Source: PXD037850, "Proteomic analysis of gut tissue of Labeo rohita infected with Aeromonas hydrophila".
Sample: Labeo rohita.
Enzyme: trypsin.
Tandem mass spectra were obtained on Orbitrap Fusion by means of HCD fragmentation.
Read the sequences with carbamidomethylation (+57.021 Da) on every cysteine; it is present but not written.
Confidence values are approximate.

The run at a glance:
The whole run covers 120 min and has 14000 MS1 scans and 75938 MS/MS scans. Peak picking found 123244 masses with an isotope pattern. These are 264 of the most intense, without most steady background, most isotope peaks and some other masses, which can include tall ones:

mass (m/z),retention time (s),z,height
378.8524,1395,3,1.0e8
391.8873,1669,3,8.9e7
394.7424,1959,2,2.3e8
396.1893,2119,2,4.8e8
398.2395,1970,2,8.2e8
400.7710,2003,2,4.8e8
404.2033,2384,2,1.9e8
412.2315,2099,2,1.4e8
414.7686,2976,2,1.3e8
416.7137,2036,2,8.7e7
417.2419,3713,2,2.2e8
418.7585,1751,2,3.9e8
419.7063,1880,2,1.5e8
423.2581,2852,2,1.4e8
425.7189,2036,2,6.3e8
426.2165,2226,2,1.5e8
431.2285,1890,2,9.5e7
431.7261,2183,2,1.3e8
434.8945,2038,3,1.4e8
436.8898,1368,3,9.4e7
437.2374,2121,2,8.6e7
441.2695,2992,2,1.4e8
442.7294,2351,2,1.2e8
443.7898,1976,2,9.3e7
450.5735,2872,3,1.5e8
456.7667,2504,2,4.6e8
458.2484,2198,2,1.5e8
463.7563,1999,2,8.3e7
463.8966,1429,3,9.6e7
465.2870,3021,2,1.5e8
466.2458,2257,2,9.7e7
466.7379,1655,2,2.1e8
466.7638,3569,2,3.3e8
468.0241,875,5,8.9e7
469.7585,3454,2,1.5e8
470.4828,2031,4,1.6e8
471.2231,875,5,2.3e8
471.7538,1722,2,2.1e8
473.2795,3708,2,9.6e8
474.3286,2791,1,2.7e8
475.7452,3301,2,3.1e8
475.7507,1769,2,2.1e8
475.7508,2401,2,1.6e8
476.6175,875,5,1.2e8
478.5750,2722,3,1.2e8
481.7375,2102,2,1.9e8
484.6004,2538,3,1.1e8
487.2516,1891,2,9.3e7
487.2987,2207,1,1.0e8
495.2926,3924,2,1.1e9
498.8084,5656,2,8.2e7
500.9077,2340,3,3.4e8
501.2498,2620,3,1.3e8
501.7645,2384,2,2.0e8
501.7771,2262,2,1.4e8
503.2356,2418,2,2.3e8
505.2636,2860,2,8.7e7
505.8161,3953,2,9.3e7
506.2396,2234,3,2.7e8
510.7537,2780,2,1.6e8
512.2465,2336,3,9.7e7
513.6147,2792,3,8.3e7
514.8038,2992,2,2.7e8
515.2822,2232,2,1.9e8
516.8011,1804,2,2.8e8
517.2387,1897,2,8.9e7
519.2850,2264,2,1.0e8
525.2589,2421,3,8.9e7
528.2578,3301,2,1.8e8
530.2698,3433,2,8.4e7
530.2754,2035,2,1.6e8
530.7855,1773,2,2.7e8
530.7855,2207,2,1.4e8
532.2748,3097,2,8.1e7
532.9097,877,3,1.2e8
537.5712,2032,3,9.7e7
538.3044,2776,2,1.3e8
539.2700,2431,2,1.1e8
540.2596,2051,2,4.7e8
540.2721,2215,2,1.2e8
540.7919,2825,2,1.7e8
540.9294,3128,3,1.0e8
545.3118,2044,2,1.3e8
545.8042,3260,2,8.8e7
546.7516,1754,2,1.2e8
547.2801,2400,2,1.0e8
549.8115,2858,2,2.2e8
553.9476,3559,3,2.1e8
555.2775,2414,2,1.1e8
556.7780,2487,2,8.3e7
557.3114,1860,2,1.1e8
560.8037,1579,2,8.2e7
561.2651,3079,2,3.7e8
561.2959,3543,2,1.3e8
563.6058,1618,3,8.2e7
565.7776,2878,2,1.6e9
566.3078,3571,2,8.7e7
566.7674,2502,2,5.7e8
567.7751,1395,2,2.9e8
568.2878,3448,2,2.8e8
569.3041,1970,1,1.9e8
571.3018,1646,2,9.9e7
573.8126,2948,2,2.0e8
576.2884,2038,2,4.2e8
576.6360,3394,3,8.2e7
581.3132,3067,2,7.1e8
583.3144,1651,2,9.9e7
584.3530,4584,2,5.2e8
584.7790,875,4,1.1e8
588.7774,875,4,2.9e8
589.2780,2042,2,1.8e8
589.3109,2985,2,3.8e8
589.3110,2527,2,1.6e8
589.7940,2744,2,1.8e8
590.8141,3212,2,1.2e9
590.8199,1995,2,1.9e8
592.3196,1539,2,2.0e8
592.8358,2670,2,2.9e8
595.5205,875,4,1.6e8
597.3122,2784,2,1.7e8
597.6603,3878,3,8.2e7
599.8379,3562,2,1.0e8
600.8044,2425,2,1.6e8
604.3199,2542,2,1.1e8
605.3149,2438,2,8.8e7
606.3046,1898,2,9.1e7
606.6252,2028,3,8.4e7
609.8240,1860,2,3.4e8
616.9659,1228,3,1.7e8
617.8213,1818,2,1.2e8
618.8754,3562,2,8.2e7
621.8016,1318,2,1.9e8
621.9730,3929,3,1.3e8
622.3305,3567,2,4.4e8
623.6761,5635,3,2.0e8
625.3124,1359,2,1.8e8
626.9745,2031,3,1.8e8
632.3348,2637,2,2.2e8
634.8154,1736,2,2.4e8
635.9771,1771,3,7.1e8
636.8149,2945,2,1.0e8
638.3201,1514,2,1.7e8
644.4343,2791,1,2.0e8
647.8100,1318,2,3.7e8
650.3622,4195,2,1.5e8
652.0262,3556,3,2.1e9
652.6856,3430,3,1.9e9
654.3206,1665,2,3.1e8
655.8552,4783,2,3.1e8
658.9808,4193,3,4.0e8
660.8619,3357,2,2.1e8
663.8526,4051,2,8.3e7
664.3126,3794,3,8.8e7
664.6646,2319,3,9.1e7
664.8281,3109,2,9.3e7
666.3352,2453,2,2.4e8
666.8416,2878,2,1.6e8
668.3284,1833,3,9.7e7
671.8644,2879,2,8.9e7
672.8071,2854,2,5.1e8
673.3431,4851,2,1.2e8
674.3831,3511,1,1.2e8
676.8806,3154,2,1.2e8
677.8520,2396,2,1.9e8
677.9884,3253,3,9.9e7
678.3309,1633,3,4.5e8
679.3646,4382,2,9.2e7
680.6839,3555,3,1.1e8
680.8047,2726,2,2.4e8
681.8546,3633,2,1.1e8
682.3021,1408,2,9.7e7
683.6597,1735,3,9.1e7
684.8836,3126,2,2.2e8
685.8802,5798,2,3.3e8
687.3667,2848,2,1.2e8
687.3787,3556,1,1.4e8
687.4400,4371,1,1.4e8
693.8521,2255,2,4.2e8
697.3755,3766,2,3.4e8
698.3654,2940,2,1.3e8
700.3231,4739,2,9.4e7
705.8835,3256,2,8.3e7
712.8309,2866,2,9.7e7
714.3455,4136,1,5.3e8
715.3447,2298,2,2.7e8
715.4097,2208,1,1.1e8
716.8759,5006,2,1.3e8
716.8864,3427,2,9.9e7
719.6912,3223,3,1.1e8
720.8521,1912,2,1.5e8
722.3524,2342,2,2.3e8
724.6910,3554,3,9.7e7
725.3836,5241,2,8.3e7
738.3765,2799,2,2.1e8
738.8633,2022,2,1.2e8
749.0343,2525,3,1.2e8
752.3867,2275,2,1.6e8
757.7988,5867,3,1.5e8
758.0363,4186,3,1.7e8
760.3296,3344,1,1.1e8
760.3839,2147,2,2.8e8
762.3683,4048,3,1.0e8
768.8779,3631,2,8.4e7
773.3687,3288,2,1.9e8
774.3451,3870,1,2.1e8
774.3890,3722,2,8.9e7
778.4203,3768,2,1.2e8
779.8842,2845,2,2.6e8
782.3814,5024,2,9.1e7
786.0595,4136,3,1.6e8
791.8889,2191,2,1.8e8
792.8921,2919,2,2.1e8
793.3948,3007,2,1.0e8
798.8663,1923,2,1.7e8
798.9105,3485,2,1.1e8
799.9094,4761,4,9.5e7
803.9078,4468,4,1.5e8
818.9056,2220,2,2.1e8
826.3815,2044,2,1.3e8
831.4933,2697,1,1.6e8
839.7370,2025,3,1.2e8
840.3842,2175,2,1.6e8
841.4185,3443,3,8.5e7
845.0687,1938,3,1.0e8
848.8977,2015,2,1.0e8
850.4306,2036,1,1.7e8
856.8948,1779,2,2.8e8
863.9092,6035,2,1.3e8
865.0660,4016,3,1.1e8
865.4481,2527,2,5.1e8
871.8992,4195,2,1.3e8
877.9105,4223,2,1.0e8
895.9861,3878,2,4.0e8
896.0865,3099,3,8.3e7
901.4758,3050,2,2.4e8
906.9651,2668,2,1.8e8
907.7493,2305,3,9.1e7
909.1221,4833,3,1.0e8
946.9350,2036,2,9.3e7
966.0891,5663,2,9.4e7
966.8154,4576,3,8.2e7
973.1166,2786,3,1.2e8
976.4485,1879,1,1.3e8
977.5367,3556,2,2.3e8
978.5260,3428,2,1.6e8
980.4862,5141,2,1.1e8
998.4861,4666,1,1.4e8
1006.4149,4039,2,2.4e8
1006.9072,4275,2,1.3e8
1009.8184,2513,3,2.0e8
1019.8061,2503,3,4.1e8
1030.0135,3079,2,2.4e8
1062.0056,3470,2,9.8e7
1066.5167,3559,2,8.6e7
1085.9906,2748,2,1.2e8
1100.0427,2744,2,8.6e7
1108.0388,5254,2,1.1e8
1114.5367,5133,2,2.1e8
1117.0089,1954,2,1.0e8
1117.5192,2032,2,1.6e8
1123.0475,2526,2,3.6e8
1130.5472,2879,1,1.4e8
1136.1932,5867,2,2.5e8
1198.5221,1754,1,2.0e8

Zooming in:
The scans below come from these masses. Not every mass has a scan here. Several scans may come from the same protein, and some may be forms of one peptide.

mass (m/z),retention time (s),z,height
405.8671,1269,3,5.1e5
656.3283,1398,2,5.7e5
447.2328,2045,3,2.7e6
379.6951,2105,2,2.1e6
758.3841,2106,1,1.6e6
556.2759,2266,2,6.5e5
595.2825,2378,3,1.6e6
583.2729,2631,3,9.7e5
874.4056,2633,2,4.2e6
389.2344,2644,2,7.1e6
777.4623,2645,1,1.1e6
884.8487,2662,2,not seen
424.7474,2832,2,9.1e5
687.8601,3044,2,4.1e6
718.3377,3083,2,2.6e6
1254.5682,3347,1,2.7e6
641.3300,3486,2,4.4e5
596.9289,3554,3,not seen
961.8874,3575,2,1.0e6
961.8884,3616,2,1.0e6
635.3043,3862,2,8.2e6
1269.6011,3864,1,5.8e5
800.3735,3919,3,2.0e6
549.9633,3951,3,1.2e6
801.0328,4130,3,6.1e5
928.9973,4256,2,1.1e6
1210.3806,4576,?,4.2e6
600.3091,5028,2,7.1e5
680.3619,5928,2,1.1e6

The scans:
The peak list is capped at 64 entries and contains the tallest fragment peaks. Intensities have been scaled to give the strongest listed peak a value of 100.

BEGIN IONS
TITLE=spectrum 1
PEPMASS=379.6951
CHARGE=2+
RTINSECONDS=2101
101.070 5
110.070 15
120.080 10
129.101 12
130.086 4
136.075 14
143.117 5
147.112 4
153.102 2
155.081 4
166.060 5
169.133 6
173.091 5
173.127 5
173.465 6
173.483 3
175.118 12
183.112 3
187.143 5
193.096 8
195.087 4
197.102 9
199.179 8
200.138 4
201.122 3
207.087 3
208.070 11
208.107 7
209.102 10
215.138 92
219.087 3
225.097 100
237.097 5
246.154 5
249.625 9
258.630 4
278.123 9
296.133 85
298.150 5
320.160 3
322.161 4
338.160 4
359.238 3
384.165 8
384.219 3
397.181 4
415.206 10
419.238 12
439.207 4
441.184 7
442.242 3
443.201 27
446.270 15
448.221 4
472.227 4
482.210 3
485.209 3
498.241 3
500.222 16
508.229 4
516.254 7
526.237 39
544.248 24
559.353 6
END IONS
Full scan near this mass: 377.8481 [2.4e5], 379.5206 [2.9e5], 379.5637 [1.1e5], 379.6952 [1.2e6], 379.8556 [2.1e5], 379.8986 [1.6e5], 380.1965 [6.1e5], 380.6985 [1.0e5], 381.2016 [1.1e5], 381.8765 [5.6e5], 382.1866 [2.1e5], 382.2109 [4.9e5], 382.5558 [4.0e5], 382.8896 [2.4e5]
Ions assigned: [(215.14, "y2 +PV"), (225.10, "b2 +SH"), (296.13, "b3 +A"), (443.20, "b4 +F"), (544.25, "b5 +T"), (207.09, "b2-H2O"), (278.12, "b3-H2O"), (526.24, "b5-H2O"), (197.10, "a2"), (415.21, "a4"), (516.25, "a5"), (209.10, "internal HA"), (320.16, "internal AFT"), (110.07, "Imm-H"), (120.08, "Imm-F")]
Shortlist: {"SHAFTPV": "very likely"}
Protein: PDZ and LIM domain 7 isoform X1 (ROHU_018839, A0A498N7X2)

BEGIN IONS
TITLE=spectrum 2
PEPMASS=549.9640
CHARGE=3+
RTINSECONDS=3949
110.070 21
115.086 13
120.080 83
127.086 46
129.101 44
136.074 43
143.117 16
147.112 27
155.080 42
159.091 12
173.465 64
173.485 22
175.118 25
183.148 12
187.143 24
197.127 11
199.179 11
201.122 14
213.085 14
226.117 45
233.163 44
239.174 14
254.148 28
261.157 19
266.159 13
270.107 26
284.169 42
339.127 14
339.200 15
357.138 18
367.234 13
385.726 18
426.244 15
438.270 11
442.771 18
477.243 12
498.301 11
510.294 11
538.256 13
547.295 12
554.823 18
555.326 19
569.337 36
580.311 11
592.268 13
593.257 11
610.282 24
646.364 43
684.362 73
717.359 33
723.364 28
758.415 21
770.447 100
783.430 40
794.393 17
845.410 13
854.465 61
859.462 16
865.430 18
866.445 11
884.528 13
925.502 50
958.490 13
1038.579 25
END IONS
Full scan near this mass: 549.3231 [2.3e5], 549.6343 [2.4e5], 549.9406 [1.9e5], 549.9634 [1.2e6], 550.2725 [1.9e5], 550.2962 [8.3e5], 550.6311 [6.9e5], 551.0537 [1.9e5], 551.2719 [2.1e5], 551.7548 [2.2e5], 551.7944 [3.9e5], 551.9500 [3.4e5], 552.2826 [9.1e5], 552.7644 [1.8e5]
Ions assigned: [(147.11, "y1 +K"), (284.17, "y2 +H"), (498.30, "y4 +TI"), (569.34, "y5 +A"), (684.36, "y6 +D"), (783.43, "y7 +V"), (854.47, "y8 +A"), (925.50, "y9 +A"), (1038.58, "y10 +L"), (646.36, "y13++ +PGV"), (155.08, "b2 +GP"), (270.11, "b3 +D"), (357.14, "b4 +S"), (610.28, "b7 +PGV"), (723.36, "b8 +L"), (794.39, "b9 +A"), (865.43, "b10 +A"), (129.10, "y1-H2O"), (266.16, "y2-H2O"), (339.13, "b4-H2O"), (592.27, "b7-H2O"), (127.09, "a2"), (213.09, "internal PD"), (254.15, "internal PGV"), (438.27, "internal PGVLA"), (110.07, "Imm-H")]
Shortlist: {"GPDSPGVLAAVDATIHK": "near certain"}
Protein: Protein disulfide-isomerase A5 (ROHU_017027, A0A498NHN2)

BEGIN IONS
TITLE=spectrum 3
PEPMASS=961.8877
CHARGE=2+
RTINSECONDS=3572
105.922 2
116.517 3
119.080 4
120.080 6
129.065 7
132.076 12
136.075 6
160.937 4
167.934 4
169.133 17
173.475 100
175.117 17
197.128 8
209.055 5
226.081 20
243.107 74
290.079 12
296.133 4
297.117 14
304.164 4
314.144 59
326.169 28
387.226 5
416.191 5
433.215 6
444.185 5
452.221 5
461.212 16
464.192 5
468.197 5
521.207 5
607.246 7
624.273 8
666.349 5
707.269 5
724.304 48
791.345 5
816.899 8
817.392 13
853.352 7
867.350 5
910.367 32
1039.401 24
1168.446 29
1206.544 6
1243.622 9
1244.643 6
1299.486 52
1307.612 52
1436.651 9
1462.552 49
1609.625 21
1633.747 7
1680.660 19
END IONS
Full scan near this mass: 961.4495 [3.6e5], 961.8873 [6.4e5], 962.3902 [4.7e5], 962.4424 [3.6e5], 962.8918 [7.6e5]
Ions assigned: [(175.12, "y1 +R"), (304.16, "y2 +E"), (464.19, "y3 +C"), (724.30, "y5 +PY"), (853.35, "y6 +E"), (910.37, "y7 +G"), (1039.40, "y8 +E"), (1168.45, "y9 +E"), (1299.49, "y10 +M"), (1462.55, "y11 +Y"), (1609.63, "y12 +F"), (1680.66, "y13 +A"), (243.11, "b2 +NQ"), (314.14, "b3 +A"), (461.21, "b4 +F"), (624.27, "b5 +Y"), (707.27, "y5-NH3"), (226.08, "b2-NH3"), (296.13, "b3-H2O"), (297.12, "b3-NH3"), (444.19, "b4-NH3"), (607.25, "b5-NH3"), (433.22, "a4"), (120.08, "Imm-F"), (136.08, "Imm-Y")]
Shortlist: {"NQAFYMEEGEPYCER": "near certain"}
Protein: PDZ and LIM domain 7 isoform X1 (ROHU_018839, A0A498N7X2)
Likely also present: ECPVEPNDTVDTLYNR [z=2] - b2 290.08, y3 452.22, y5 666.35, y11 1307.61, y12 1436.65

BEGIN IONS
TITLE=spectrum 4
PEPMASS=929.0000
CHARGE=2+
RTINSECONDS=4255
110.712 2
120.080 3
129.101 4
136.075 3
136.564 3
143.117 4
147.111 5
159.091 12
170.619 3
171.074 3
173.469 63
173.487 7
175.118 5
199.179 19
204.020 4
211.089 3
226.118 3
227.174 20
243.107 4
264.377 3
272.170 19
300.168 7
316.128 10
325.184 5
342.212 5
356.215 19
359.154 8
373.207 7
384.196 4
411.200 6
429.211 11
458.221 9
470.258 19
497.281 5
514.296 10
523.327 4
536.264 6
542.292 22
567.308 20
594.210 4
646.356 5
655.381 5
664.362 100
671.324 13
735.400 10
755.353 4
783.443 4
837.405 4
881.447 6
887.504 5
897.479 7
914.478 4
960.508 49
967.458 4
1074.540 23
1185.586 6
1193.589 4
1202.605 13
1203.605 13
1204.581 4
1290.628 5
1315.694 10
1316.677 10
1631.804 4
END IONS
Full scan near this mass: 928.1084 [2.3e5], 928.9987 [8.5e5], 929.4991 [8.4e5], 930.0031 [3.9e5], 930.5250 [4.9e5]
Ions assigned: [(147.11, "y1 +K"), (373.21, "y3 +PE"), (470.26, "y4 +P"), (567.31, "y5 +P"), (664.36, "y6 +P"), (735.40, "y7 +A"), (960.51, "y9 +PQ"), (1074.54, "y10 +N"), (1202.61, "y11 +Q"), (1315.69, "y12 +L"), (227.17, "b2 +II"), (356.22, "b3 +E"), (542.29, "b4 +W"), (655.38, "b5 +L"), (783.44, "b6 +Q"), (897.48, "b7 +N"), (129.10, "y1-H2O"), (646.36, "y6-H2O"), (1185.59, "y11-NH3"), (199.18, "a2"), (514.30, "a4"), (226.12, "internal PQ"), (243.11, "internal QN"), (300.17, "internal WL"), (316.13, "internal EW"), (411.20, "internal IEW-H2O"), (429.21, "internal IEW"), (159.09, "Imm-W"), (1203.61, "y11 M+1")]
Shortlist: {"IIEWLQNPQAPPPPEK": "near certain"}
Protein: Protein disulfide-isomerase A5 (ROHU_017027, A0A498NHN2)

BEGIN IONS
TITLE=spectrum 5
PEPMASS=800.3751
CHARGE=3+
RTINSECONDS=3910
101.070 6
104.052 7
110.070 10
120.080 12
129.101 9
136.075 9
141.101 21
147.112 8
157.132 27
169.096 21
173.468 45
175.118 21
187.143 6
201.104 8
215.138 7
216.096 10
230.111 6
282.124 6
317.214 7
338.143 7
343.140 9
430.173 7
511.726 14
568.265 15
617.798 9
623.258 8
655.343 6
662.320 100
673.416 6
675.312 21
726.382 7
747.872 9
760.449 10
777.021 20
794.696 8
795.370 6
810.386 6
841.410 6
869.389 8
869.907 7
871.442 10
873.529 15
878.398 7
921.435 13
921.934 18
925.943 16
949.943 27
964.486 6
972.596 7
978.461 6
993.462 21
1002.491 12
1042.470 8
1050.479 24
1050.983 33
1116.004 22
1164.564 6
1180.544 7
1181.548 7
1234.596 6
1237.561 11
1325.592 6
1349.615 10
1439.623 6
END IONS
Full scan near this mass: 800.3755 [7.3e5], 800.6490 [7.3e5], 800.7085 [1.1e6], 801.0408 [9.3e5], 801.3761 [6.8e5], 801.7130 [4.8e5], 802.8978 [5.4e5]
Ions assigned: [(175.12, "y1 +R"), (662.32, "y6"), (878.40, "y8 +TD"), (921.44, "y16++"), (949.94, "y17++ +G"), (993.46, "y18++ +S"), (1050.48, "y19++ +N"), (1116.00, "y20++ +M"), (169.10, "b2 +AP"), (869.39, "b16++"), (282.12, "b3-H2O"), (141.10, "a2"), (794.70, "precursor-NH3+++"), (343.14, "internal PMN"), (430.17, "internal PMNS"), (104.05, "Imm-M"), (120.08, "Imm-F"), (921.93, "y16++ M+1"), (1050.98, "y19++ M+1")]
Shortlist: {"APMNSGPACRPPWVTDPGFADR": "very likely"}
Protein: PDZ and LIM domain 7 isoform X1 (ROHU_018839, A0A498N7X2)

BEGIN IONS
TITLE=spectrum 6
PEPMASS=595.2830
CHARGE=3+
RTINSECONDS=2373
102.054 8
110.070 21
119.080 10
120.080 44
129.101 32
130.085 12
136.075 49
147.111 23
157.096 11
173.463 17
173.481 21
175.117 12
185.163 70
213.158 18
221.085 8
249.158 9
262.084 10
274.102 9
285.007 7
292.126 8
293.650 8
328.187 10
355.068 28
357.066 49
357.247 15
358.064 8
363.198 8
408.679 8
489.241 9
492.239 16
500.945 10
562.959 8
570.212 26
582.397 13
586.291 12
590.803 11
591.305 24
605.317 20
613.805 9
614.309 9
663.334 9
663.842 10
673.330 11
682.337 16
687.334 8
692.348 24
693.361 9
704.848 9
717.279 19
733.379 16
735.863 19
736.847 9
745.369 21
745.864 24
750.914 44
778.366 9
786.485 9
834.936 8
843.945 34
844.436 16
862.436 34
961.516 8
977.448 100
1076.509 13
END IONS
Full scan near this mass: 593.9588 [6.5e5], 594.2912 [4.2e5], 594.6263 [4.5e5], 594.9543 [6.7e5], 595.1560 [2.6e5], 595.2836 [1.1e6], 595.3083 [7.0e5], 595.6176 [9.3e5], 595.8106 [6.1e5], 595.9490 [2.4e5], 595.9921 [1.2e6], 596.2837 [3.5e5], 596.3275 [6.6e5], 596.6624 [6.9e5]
Ions assigned: [(147.11, "y1 +K"), (613.81, "y10++"), (682.34, "y11++ +H"), (274.10, "b3 +DGT"), (129.10, "y1-H2O"), (130.09, "y1-NH3"), (673.33, "y11-H2O++"), (102.05, "Imm-E"), (110.07, "Imm-H"), (120.08, "Imm-F"), (136.08, "Imm-Y"), (614.31, "y10++ M+1")]
Shortlist: {"DGTFHTEYNRPATFK": "toss-up"}
Protein: Protein disulfide-isomerase A5 (ROHU_017027, A0A498NHN2), if the peptide is right

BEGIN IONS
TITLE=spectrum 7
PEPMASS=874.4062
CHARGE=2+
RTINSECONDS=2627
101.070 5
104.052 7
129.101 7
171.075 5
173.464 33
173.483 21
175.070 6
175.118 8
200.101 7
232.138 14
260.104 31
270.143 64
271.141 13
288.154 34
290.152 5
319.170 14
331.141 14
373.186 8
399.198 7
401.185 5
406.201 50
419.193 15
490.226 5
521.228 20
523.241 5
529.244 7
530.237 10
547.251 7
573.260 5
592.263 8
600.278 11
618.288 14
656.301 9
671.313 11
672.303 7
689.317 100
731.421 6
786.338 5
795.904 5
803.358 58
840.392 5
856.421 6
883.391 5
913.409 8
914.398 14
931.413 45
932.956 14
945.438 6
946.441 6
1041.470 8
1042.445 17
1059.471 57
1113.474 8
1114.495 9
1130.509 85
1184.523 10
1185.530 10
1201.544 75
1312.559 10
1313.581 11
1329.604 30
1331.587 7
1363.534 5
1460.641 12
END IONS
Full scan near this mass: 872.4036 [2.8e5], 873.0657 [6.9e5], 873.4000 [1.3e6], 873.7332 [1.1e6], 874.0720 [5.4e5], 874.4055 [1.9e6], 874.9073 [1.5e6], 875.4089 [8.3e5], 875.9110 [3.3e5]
Ions assigned: [(175.12, "y1 +R"), (232.14, "y2 +G"), (319.17, "y3 +S"), (406.20, "y4 +S"), (521.23, "y5 +D"), (592.26, "y6 +A"), (803.36, "y8 +NP"), (931.41, "y9 +Q"), (530.24, "y10++ +Q"), (1130.51, "y11 +A"), (1201.54, "y12 +A"), (1329.60, "y13 +Q"), (1460.64, "y14 +M"), (175.07, "b2 +SS"), (288.15, "b3 +I"), (419.19, "b4 +M"), (547.25, "b5 +Q"), (618.29, "b6 +A"), (689.32, "b7 +A"), (945.44, "b9 +QQ"), (1059.47, "b10 +N"), (786.34, "y8-NH3"), (913.41, "y9-H2O"), (1113.47, "y11-NH3"), (1184.52, "y12-NH3"), (656.30, "y13-H2O++"), (270.14, "b3-H2O"), (401.19, "b4-H2O"), (529.24, "b5-H2O"), (600.28, "b6-H2O"), (671.31, "b7-H2O"), (672.30, "b7-NH3"), (1041.47, "b10-H2O"), (1042.45, "b10-NH3"), (200.10, "internal QA"), (260.10, "internal MQ"), (331.14, "internal MQA"), (373.19, "internal IMQ"), (399.20, "internal QAAQ"), (101.07, "Imm-Q"), (104.05, "Imm-M"), (946.44, "b9 M+1"), (1185.53, "y12-NH3 M+1")]
Shortlist: {"SSIMQAAQQNPADSSGR": "near certain"}
Protein: PDZ and LIM domain 7 isoform X1 (ROHU_018839, A0A498N7X2)

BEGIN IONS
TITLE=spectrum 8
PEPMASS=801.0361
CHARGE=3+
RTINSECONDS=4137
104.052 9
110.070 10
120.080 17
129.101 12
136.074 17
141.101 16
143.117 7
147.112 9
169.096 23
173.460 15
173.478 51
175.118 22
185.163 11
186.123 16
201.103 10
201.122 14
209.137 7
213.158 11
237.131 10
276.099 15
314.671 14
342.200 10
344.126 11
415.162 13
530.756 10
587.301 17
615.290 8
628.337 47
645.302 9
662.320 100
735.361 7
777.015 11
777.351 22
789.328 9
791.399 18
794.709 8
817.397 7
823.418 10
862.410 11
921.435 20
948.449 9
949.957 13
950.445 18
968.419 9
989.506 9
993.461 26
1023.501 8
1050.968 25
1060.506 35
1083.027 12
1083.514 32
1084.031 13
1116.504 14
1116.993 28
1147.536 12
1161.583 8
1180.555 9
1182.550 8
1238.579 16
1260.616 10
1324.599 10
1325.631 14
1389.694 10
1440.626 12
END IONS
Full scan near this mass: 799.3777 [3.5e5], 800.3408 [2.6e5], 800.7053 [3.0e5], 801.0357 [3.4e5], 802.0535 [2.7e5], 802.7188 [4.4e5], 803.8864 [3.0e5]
Ions assigned: [(175.12, "y1 +R"), (662.32, "y6"), (777.35, "y7 +D"), (921.44, "y16++"), (993.46, "y18++ +SG"), (1050.97, "y19++ +N[+0.9840]"), (1116.50, "y20++ +M"), (777.02, "y21+++ +P"), (169.10, "b2 +AP"), (415.16, "b4 +MN[+0.9840]"), (141.10, "a2"), (344.13, "internal PMN[+0.9840]"), (104.05, "Imm-M"), (120.08, "Imm-F")]
Shortlist: {"APMN[+0.9840]SGPACRPPWVTDPGFADR with an M+1 precursor": "very likely"}
Protein: PDZ and LIM domain 7 isoform X1 (ROHU_018839, A0A498N7X2)

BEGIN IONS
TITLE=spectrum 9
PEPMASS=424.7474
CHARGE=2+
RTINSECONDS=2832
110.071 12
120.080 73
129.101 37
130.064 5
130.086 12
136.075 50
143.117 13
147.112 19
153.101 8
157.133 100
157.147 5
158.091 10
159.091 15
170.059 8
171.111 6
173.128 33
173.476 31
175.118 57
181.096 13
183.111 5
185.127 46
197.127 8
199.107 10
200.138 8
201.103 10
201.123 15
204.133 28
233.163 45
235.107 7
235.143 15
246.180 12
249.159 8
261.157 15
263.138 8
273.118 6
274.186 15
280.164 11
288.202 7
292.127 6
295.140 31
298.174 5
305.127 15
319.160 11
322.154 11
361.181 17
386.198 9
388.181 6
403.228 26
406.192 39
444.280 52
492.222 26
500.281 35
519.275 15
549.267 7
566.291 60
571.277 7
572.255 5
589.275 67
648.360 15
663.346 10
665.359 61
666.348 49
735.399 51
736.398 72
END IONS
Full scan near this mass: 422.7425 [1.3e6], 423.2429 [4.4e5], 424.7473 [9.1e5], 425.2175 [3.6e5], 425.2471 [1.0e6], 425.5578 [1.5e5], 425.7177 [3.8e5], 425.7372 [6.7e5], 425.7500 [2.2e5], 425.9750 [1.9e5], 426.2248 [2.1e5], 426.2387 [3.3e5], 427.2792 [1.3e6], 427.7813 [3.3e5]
Ions assigned: [(147.11, "y1 +K"), (246.18, "y2 +V"), (444.28, "y4 +PT"), (735.40, "y7 +SGF"), (201.12, "b2 +IS"), (129.10, "y1-H2O"), (130.09, "y1-NH3"), (183.11, "b2-H2O"), (173.13, "a2"), (120.08, "Imm-F")]
Shortlist: {"ISGFPTVK": "near certain"}
Protein: Protein disulfide-isomerase A5 (ROHU_017027, A0A498NHN2)

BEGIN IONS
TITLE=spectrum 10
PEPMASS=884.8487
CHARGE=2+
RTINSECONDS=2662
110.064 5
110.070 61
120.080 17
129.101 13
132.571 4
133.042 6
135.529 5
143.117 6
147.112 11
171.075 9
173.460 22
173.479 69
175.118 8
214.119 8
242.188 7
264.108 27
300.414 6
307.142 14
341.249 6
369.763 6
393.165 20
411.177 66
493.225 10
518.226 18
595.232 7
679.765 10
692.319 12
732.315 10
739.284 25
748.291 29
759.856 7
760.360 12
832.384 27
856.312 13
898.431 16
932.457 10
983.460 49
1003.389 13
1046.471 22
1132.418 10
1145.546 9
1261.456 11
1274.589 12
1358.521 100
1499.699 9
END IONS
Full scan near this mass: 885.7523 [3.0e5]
Ions assigned: [(147.11, "y1 +K"), (307.14, "y2 +C"), (595.23, "y4 +CQ"), (856.31, "y6 +TC"), (1003.39, "y7 +F"), (1132.42, "y8 +E"), (1261.46, "y9 +E"), (1358.52, "y10 +P"), (679.77, "y10++"), (748.29, "y11++ +H"), (411.18, "b3 +SWH"), (129.10, "y1-H2O"), (739.28, "y11-H2O++"), (393.17, "b3-H2O"), (110.07, "Imm-H"), (120.08, "Imm-F"), (133.04, "Imm-C(cam)")]
Shortlist: {"SWHPEEFTCCQCK": "near certain"}
Protein: PDZ and LIM domain 7 isoform X1 (ROHU_018839, A0A498N7X2)

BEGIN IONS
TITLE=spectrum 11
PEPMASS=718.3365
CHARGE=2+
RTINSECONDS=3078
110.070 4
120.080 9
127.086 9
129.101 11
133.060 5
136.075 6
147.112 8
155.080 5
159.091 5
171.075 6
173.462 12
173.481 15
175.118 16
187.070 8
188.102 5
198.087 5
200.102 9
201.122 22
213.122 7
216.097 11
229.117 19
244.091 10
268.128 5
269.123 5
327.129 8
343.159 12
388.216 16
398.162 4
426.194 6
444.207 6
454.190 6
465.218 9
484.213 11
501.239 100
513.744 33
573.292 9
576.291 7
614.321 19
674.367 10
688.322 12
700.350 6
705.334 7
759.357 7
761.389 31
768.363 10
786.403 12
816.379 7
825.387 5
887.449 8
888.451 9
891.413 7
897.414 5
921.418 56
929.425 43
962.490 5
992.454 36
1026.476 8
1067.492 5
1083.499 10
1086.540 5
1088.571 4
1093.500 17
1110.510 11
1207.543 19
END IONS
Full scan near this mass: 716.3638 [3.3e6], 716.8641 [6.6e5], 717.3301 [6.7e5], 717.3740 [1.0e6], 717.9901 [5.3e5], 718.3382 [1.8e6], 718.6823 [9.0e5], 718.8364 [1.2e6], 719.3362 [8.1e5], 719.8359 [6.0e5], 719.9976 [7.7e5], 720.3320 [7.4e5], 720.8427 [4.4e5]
Ions assigned: [(175.12, "y1 +R"), (501.24, "y4 +PND"), (614.32, "y5 +I"), (761.39, "y6 +F"), (921.42, "y7 +C"), (992.45, "y8 +A"), (1093.50, "y9 +T"), (1207.54, "y10 +N"), (229.12, "b2 +VE"), (343.16, "b3 +N"), (444.21, "b4 +T"), (484.21, "y4-NH3"), (426.19, "b4-H2O"), (201.12, "a2"), (188.10, "internal NT-CO"), (198.09, "internal NT-H2O"), (216.10, "internal NT"), (244.09, "internal EN"), (327.13, "internal PND"), (120.08, "Imm-F")]
Shortlist: {"VENTACFIPNDR": "near certain"}
Protein: PDZ and LIM domain 7 isoform X1 (ROHU_018839, A0A498N7X2)

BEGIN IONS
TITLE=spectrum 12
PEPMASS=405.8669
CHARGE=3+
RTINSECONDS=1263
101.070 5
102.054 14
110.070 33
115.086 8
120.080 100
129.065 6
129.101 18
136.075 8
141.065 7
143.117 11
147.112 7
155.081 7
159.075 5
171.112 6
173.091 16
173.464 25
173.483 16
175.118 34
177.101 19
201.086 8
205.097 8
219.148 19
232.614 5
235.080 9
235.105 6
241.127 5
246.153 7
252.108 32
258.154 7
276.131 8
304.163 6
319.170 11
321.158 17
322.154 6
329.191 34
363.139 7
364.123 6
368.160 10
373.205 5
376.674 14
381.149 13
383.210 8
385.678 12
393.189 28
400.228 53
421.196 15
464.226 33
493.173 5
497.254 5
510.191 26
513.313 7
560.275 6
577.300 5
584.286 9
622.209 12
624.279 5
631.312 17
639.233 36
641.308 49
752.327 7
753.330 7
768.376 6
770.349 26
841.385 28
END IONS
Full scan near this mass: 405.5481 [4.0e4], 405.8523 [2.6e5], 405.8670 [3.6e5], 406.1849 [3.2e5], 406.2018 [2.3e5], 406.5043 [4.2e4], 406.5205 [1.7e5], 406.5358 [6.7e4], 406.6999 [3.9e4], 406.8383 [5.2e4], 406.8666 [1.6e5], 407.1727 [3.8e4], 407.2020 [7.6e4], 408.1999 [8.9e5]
Ions assigned: [(175.12, "y1 +R"), (246.15, "y2 +A"), (383.21, "y3 +H"), (497.25, "y4 +N"), (584.29, "y5 +S"), (641.31, "y6 +G"), (321.16, "y6++"), (770.35, "y7 +E"), (385.68, "y7++"), (841.39, "y8 +A"), (421.20, "y8++"), (129.07, "b2 +AG"), (276.13, "b3 +F"), (624.28, "y6-NH3"), (376.67, "y7-H2O++"), (101.07, "a2"), (304.16, "internal GFV"), (102.05, "Imm-E"), (110.07, "Imm-H"), (120.08, "Imm-F")]
Shortlist: {"AGFVAEGSNHAR": "near certain"}
Protein: Uridylate-specific endoribonuclease (ROHU_002963, A0A498MHW1)
Likely also present: NHEEELAAM[+15.9949]R [z=3] - b2 252.11, y2 322.15, b3 381.15, y3 393.19, y4 464.23, b4 510.19, b5 639.23

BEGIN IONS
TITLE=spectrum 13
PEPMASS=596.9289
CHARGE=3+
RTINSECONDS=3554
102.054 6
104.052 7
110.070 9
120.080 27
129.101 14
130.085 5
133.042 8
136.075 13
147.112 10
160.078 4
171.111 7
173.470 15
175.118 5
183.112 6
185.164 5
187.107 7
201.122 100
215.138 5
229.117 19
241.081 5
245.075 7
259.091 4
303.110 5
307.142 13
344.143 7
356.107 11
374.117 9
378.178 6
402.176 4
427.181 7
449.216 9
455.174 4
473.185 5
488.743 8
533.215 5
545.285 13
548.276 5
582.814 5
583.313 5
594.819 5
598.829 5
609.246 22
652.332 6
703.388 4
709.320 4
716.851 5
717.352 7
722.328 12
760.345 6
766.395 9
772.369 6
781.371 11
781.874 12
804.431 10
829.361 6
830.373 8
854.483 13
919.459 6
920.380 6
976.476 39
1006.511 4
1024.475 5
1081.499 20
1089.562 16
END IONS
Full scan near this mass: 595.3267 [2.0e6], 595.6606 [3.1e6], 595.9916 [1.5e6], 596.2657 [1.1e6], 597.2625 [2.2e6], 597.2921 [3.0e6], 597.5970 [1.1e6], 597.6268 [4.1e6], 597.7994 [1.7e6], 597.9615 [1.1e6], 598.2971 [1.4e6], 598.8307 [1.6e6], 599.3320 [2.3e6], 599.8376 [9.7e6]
Ions assigned: [(147.11, "y1 +K"), (307.14, "y2 +C"), (378.18, "y3 +A"), (449.22, "y4 +A"), (609.25, "y5 +C"), (722.33, "y6 +L"), (829.36, "y13++"), (533.22, "b4"), (760.35, "b6 +VQ"), (920.38, "b7 +C"), (129.10, "y1-H2O"), (130.09, "y1-NH3"), (303.11, "internal CAA"), (402.18, "internal TYH"), (104.05, "Imm-M"), (110.07, "Imm-H"), (120.08, "Imm-F"), (133.04, "Imm-C(cam)"), (136.08, "Imm-Y")]
Shortlist: {"MTYHVQCFLCAACK": "near certain"}
Protein: PDZ and LIM domain 7 isoform X1 (ROHU_018839, A0A498N7X2)
Likely also present: DLEEDVIGDTSGHFKK [z=3] - b2 229.12, y6 703.39, y7 804.43, y8 919.46, y9 976.48, y10 1089.56

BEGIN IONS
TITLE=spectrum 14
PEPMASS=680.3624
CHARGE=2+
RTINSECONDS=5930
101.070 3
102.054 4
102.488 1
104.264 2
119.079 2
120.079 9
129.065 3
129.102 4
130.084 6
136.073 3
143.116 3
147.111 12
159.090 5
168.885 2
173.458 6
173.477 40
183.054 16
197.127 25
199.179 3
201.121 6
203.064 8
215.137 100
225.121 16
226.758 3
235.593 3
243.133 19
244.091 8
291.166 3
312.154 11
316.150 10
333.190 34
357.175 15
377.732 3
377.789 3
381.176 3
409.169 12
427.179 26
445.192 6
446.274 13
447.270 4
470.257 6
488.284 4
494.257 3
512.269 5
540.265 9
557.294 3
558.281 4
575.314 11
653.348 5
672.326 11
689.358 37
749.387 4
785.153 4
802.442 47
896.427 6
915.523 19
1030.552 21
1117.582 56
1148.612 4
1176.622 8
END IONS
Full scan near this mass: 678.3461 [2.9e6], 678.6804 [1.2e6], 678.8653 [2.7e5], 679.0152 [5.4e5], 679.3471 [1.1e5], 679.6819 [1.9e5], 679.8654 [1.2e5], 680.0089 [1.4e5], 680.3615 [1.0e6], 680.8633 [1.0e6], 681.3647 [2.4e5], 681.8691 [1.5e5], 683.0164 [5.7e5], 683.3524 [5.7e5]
Ions assigned: [(147.11, "y1 +K"), (333.19, "y2 +W"), (446.27, "y3 +L"), (575.31, "y4 +E"), (689.36, "y5 +N"), (802.44, "y6 +L"), (915.52, "y7 +L"), (1030.55, "y8 +D"), (1117.58, "y9 +S"), (243.13, "b2 +EL"), (445.19, "b4 +SD"), (129.10, "y1-H2O"), (130.08, "y1-NH3"), (672.33, "y5-NH3"), (225.12, "b2-H2O"), (312.15, "b3-H2O"), (427.18, "b4-H2O"), (540.27, "b5-H2O"), (653.35, "b6-H2O"), (896.43, "b8-H2O"), (102.05, "a1"), (215.14, "a2"), (201.12, "internal LS"), (203.06, "internal SD"), (244.09, "internal NE"), (316.15, "internal LSD"), (357.18, "internal LNE"), (470.26, "internal LLNE"), (159.09, "Imm-W")]
Shortlist: {"ELSDLLNELWK": "near certain"}
Protein: Uridylate-specific endoribonuclease (ROHU_002963, A0A498MHW1)

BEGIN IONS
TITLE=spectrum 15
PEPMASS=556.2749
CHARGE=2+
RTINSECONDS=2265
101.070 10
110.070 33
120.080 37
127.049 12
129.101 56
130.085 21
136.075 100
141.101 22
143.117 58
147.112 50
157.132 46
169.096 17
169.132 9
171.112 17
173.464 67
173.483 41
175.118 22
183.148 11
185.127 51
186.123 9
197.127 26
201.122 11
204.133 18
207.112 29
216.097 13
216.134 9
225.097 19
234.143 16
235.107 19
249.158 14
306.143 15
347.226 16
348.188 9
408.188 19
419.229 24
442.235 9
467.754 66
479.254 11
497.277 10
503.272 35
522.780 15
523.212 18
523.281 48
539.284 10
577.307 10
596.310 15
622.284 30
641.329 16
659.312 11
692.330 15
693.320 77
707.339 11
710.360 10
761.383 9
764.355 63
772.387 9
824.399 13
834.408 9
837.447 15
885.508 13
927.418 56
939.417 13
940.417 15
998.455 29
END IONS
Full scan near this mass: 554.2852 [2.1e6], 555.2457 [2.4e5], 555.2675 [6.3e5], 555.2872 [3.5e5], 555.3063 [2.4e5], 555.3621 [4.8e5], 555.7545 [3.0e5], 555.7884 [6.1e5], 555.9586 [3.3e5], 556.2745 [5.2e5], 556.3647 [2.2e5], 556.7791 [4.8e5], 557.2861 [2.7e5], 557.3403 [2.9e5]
Ions assigned: [(147.11, "y1 +K"), (408.19, "y3 +CT"), (523.21, "y4 +D"), (622.28, "y5 +V"), (693.32, "y6 +A"), (764.36, "y7 +A"), (927.42, "y8 +Y"), (998.46, "y9 +A"), (185.13, "b2 +IA"), (348.19, "b3 +Y"), (419.23, "b4 +A"), (129.10, "y1-H2O"), (130.09, "y1-NH3"), (157.13, "a2"), (306.14, "internal AYA"), (136.08, "Imm-Y")]
Shortlist: {"IAYAAVDCTK": "near certain"}
Protein: Protein disulfide-isomerase A5 (ROHU_017027, A0A498NHN2)

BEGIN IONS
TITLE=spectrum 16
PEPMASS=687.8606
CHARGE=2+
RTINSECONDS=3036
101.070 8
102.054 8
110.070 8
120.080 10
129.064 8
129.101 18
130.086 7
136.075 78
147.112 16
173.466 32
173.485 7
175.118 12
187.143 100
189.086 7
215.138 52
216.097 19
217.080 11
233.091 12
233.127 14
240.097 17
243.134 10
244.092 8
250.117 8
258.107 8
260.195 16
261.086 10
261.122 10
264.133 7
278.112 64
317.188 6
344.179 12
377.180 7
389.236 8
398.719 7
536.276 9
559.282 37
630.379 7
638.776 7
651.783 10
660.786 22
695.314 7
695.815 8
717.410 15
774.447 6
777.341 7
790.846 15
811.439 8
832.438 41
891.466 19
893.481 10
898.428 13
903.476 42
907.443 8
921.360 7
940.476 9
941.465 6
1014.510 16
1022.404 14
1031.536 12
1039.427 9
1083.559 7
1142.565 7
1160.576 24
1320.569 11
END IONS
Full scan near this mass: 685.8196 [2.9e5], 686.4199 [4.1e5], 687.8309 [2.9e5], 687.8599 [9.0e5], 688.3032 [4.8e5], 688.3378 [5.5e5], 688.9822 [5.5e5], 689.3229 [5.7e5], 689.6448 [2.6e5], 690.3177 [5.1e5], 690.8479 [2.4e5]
Ions assigned: [(147.11, "y1 +K"), (260.20, "y2 +L"), (832.44, "y8"), (903.48, "y9 +A"), (1031.54, "y10 +Q"), (1160.58, "y11 +E"), (215.14, "b2 +TL"), (344.18, "b3 +E"), (129.10, "y1-H2O"), (130.09, "y1-NH3"), (1014.51, "y10-NH3"), (1142.57, "y11-H2O"), (187.14, "a2"), (240.10, "internal AGE-H2O"), (258.11, "internal AGE"), (101.07, "Imm-Q"), (102.05, "Imm-E")]
Shortlist: {"TLEQAAGEDVTLK": "near certain"}
Protein: Methenyltetrahydrofolate synthase domain-containing protein (ROHU_005068, A0A498N7W0)

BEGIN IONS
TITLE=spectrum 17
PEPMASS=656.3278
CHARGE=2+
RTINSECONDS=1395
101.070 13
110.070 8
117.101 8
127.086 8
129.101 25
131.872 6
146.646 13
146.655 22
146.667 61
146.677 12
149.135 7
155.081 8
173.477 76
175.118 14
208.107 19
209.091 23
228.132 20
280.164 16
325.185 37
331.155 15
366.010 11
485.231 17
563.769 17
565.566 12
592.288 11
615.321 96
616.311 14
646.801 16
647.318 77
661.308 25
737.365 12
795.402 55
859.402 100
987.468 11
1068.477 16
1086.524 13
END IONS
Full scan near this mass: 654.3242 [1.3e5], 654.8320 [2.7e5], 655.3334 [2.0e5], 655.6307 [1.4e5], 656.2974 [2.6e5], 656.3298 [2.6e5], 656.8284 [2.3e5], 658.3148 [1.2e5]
Ions assigned: [(175.12, "y1 +R"), (661.31, "y5"), (331.16, "y5++"), (859.40, "y7 +PT"), (987.47, "y8 +Q"), (1086.52, "y9 +V"), (592.29, "y10++ +P"), (325.19, "b3 +QPV"), (795.40, "y7-CH4SO"), (485.23, "y8-H2O++"), (208.11, "b2-H2O"), (209.09, "b2-NH3"), (101.07, "a1"), (647.32, "precursor-H2O++"), (228.13, "internal VQ")]
Shortlist: {"QPVQPTPM[+15.9949]QNR": "near certain"}
Protein: PDZ and LIM domain 7 isoform X1 (ROHU_018839, A0A498N7X2)

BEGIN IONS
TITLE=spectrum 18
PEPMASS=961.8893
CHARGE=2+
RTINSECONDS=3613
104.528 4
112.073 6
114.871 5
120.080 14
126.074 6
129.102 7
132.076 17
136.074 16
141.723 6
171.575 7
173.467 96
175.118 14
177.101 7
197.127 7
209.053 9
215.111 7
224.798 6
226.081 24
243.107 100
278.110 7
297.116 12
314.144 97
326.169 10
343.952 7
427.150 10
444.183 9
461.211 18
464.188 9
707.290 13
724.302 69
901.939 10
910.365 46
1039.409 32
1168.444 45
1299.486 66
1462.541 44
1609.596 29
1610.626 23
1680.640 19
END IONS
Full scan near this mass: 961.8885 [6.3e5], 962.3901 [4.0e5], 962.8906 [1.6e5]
The same precursor as scan 3. Shared peaks include scan 3's y3, y5, y7, y8, y9, y10, y11 and y13.
Ions assigned: [(175.12, "y1 +R"), (464.19, "y3 +CE"), (724.30, "y5 +PY"), (910.37, "y7 +GE"), (1039.41, "y8 +E"), (1168.44, "y9 +E"), (1299.49, "y10 +M"), (1462.54, "y11 +Y"), (1680.64, "y13 +AF"), (243.11, "b2 +NQ"), (314.14, "b3 +A"), (461.21, "b4 +F"), (226.08, "b2-NH3"), (297.12, "b3-NH3"), (444.18, "b4-NH3"), (215.11, "a2"), (120.08, "Imm-F"), (136.07, "Imm-Y")]
Shortlist: {"NQAFYMEEGEPYCER": "near certain"}
Protein: PDZ and LIM domain 7 isoform X1 (ROHU_018839, A0A498N7X2)

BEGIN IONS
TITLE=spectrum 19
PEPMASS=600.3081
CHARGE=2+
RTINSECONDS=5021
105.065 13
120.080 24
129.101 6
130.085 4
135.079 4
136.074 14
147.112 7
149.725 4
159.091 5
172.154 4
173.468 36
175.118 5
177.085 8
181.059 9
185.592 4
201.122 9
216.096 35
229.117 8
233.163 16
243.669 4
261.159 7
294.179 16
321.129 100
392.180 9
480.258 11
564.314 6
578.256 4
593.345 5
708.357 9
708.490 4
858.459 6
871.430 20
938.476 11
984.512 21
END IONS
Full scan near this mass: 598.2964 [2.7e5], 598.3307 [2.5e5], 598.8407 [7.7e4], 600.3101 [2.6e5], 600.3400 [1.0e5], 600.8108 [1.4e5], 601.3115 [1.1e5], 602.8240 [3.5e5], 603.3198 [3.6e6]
Ions assigned: [(147.11, "y1 +K"), (294.18, "y2 +F"), (480.26, "y3 +W"), (593.35, "y4 +I"), (871.43, "y6 +YD"), (984.51, "y7 +L"), (216.10, "b2 +SQ"), (129.10, "y1-H2O"), (130.09, "y1-NH3"), (392.18, "internal LYD"), (578.26, "internal YDIW"), (120.08, "Imm-F"), (136.07, "Imm-Y"), (159.09, "Imm-W")]
Shortlist: {"SQLYDIWFK": "near certain"}
Protein: Uridylate-specific endoribonuclease (ROHU_002963, A0A498MHW1)

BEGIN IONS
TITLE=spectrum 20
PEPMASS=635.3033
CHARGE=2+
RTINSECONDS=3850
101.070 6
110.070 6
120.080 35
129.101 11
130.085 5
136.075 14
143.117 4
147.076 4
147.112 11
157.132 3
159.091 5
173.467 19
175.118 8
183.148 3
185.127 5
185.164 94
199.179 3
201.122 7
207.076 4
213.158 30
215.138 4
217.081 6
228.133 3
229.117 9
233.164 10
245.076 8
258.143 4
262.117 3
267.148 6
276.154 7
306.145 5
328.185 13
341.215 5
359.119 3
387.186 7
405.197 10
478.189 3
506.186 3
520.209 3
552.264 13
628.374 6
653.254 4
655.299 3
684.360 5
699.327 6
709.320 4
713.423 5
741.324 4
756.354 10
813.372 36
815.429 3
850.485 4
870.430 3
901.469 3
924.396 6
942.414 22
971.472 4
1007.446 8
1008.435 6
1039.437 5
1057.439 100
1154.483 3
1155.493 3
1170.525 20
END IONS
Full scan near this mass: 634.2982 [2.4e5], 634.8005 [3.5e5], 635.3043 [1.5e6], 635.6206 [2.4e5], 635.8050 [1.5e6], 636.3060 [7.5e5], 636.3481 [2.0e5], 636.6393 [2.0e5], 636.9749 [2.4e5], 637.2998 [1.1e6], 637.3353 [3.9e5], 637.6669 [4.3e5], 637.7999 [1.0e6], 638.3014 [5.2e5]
Ions assigned: [(147.11, "y1 +K"), (276.15, "y2 +E"), (405.20, "y3 +E"), (552.26, "y4 +F"), (699.33, "y5 +F"), (756.35, "y6 +G"), (813.37, "y7 +G"), (942.41, "y8 +E"), (1057.44, "y9 +D"), (1170.53, "y10 +L"), (213.16, "b2 +VL"), (328.19, "b3 +D"), (129.10, "y1-H2O"), (130.09, "y1-NH3"), (258.14, "y2-H2O"), (387.19, "y3-H2O"), (924.40, "y8-H2O"), (1039.44, "y9-H2O"), (185.16, "a2"), (201.12, "internal LD-CO"), (217.08, "internal DE-CO"), (229.12, "internal LD"), (245.08, "internal DE"), (262.12, "internal GGF"), (359.12, "internal DEGG"), (120.08, "Imm-F")]
Shortlist: {"VLDEGGFFEEK": "near certain"}
Protein: PDZ and LIM domain 7 isoform X1 (ROHU_018839, A0A498N7X2)

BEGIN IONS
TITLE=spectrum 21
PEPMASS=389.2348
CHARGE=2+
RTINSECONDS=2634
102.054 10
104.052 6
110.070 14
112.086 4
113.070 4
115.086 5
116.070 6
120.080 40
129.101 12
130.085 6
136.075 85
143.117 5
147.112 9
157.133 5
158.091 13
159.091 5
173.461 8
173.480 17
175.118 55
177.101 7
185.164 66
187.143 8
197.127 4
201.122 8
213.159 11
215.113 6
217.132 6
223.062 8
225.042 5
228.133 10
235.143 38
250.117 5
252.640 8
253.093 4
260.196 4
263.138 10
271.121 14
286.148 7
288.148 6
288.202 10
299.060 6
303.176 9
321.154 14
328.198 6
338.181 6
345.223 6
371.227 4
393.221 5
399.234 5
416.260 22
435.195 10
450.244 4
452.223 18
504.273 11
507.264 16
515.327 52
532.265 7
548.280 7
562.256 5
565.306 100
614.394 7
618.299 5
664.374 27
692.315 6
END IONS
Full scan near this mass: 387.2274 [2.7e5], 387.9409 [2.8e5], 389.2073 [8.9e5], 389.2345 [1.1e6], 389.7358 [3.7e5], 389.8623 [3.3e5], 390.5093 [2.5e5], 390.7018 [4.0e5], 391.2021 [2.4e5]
Ions assigned: [(175.12, "y1 +R"), (345.22, "y3 +LG"), (416.26, "y4 +A"), (515.33, "y5 +V"), (614.39, "y6 +V"), (263.14, "b2 +YV"), (158.09, "y1-NH3"), (215.11, "y2-NH3"), (328.20, "y3-NH3"), (399.23, "y4-NH3"), (235.14, "a2"), (112.09, "Imm-R-NH3"), (136.08, "Imm-Y")]
Shortlist: {"YVVALGR": "very likely"}
Protein: PDZ and LIM domain 7 isoform X1 (ROHU_018839, A0A498N7X2)

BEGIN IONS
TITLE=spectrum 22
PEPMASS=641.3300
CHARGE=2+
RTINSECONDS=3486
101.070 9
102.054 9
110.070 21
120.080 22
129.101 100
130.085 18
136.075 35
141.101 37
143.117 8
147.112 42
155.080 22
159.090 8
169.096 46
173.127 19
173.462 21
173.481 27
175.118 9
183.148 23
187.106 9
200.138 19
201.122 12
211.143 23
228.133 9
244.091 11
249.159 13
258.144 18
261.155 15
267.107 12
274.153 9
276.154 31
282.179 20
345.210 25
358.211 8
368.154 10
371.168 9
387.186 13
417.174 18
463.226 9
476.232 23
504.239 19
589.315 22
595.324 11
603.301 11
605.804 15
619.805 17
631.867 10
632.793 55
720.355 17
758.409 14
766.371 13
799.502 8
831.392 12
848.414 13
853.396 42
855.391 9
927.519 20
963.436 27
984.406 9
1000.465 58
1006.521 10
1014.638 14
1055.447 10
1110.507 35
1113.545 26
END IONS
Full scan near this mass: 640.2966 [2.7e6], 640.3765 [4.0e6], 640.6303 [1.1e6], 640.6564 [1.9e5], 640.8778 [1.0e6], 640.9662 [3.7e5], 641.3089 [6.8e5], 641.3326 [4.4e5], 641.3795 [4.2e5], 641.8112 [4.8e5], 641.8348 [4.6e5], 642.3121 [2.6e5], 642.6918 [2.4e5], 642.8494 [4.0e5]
Ions assigned: [(147.11, "y1 +K"), (261.16, "y2 +N"), (504.24, "y4 +NE"), (603.30, "y5 +V"), (766.37, "y6 +Y"), (853.40, "y7 +S"), (1000.47, "y8 +F"), (1113.55, "y9 +L"), (605.80, "y10++ +P"), (169.10, "b2 +AP"), (282.18, "b3 +L"), (129.10, "y1-H2O"), (130.09, "y1-NH3"), (141.10, "a2"), (358.21, "internal PLF"), (102.05, "Imm-E"), (120.08, "Imm-F"), (136.08, "Imm-Y")]
Shortlist: {"APLFSYVNENK": "near certain"}
Protein: Uridylate-specific endoribonuclease (ROHU_002963, A0A498MHW1)

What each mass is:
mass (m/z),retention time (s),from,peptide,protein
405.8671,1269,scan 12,AGFVAEGSNHAR,Uridylate-specific endoribonuclease (A0A498MHW1)
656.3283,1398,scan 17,QPVQPTPM[+15.9949]QNR,PDZ and LIM domain 7 isoform X1 (A0A498N7X2)
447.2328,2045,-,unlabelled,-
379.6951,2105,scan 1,SHAFTPV,PDZ and LIM domain 7 isoform X1 (A0A498N7X2)
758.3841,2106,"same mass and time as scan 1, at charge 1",SHAFTPV,PDZ and LIM domain 7 isoform X1 (A0A498N7X2)
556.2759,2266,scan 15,IAYAAVDCTK,Protein disulfide-isomerase A5 (A0A498NHN2)
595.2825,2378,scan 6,DGTFHTEYNRPATFK (only a guess),"Protein disulfide-isomerase A5 (A0A498NHN2), if the peptide is right"
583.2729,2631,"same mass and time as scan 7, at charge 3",SSIMQAAQQNPADSSGR,PDZ and LIM domain 7 isoform X1 (A0A498N7X2)
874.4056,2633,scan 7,SSIMQAAQQNPADSSGR,PDZ and LIM domain 7 isoform X1 (A0A498N7X2)
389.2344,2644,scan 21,YVVALGR,PDZ and LIM domain 7 isoform X1 (A0A498N7X2)
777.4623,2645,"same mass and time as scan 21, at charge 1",YVVALGR,PDZ and LIM domain 7 isoform X1 (A0A498N7X2)
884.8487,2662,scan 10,SWHPEEFTCCQCK,PDZ and LIM domain 7 isoform X1 (A0A498N7X2)
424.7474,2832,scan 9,ISGFPTVK,Protein disulfide-isomerase A5 (A0A498NHN2)
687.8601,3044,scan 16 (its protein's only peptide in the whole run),TLEQAAGEDVTLK,Methenyltetrahydrofolate synthase domain-containing protein (A0A498N7W0) (rests on one peptide)
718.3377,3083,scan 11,VENTACFIPNDR,PDZ and LIM domain 7 isoform X1 (A0A498N7X2)
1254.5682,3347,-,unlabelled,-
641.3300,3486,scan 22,APLFSYVNENK,Uridylate-specific endoribonuclease (A0A498MHW1)
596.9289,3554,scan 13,MTYHVQCFLCAACK,PDZ and LIM domain 7 isoform X1 (A0A498N7X2)
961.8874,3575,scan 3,NQAFYMEEGEPYCER,PDZ and LIM domain 7 isoform X1 (A0A498N7X2)
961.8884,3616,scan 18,NQAFYMEEGEPYCER,PDZ and LIM domain 7 isoform X1 (A0A498N7X2)
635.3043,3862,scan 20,VLDEGGFFEEK,PDZ and LIM domain 7 isoform X1 (A0A498N7X2)
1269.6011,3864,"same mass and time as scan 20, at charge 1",VLDEGGFFEEK,PDZ and LIM domain 7 isoform X1 (A0A498N7X2)
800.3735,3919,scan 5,APMNSGPACRPPWVTDPGFADR,PDZ and LIM domain 7 isoform X1 (A0A498N7X2)
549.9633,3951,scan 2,GPDSPGVLAAVDATIHK,Protein disulfide-isomerase A5 (A0A498NHN2)
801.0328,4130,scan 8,APMN[+0.9840]SGPACRPPWVTDPGFADR with an M+1 precursor,PDZ and LIM domain 7 isoform X1 (A0A498N7X2)
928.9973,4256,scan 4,IIEWLQNPQAPPPPEK,Protein disulfide-isomerase A5 (A0A498NHN2)
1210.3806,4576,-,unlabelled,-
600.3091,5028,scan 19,SQLYDIWFK,Uridylate-specific endoribonuclease (A0A498MHW1)
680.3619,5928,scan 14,ELSDLLNELWK,Uridylate-specific endoribonuclease (A0A498MHW1)

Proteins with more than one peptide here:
- Scans 1, 3, 5, 7, 8, 10, 11, 13, 17, 18, 20 and 21: 10 peptides of PDZ and LIM domain 7 isoform X1 (ROHU_018839, A0A498N7X2). These scans cover residues 3-14, 87-108, 123-150, 165-184, 186-196, 230-243, 248-262 and 323-329 of its 329 residues.
- Scans 2, 4, 9 and 15: 4 peptides of Protein disulfide-isomerase A5 (ROHU_017027, A0A498NHN2). These scans cover residues 318-334, 342-349, 369-384 and 443-452 of its 513 residues. Scan 6 may belong here too.
- Scans 12, 14, 19 and 22: 4 peptides of Uridylate-specific endoribonuclease (ROHU_002963, A0A498MHW1). These scans cover residues 10-20, 40-51, 56-66 and 136-144 of its 290 residues.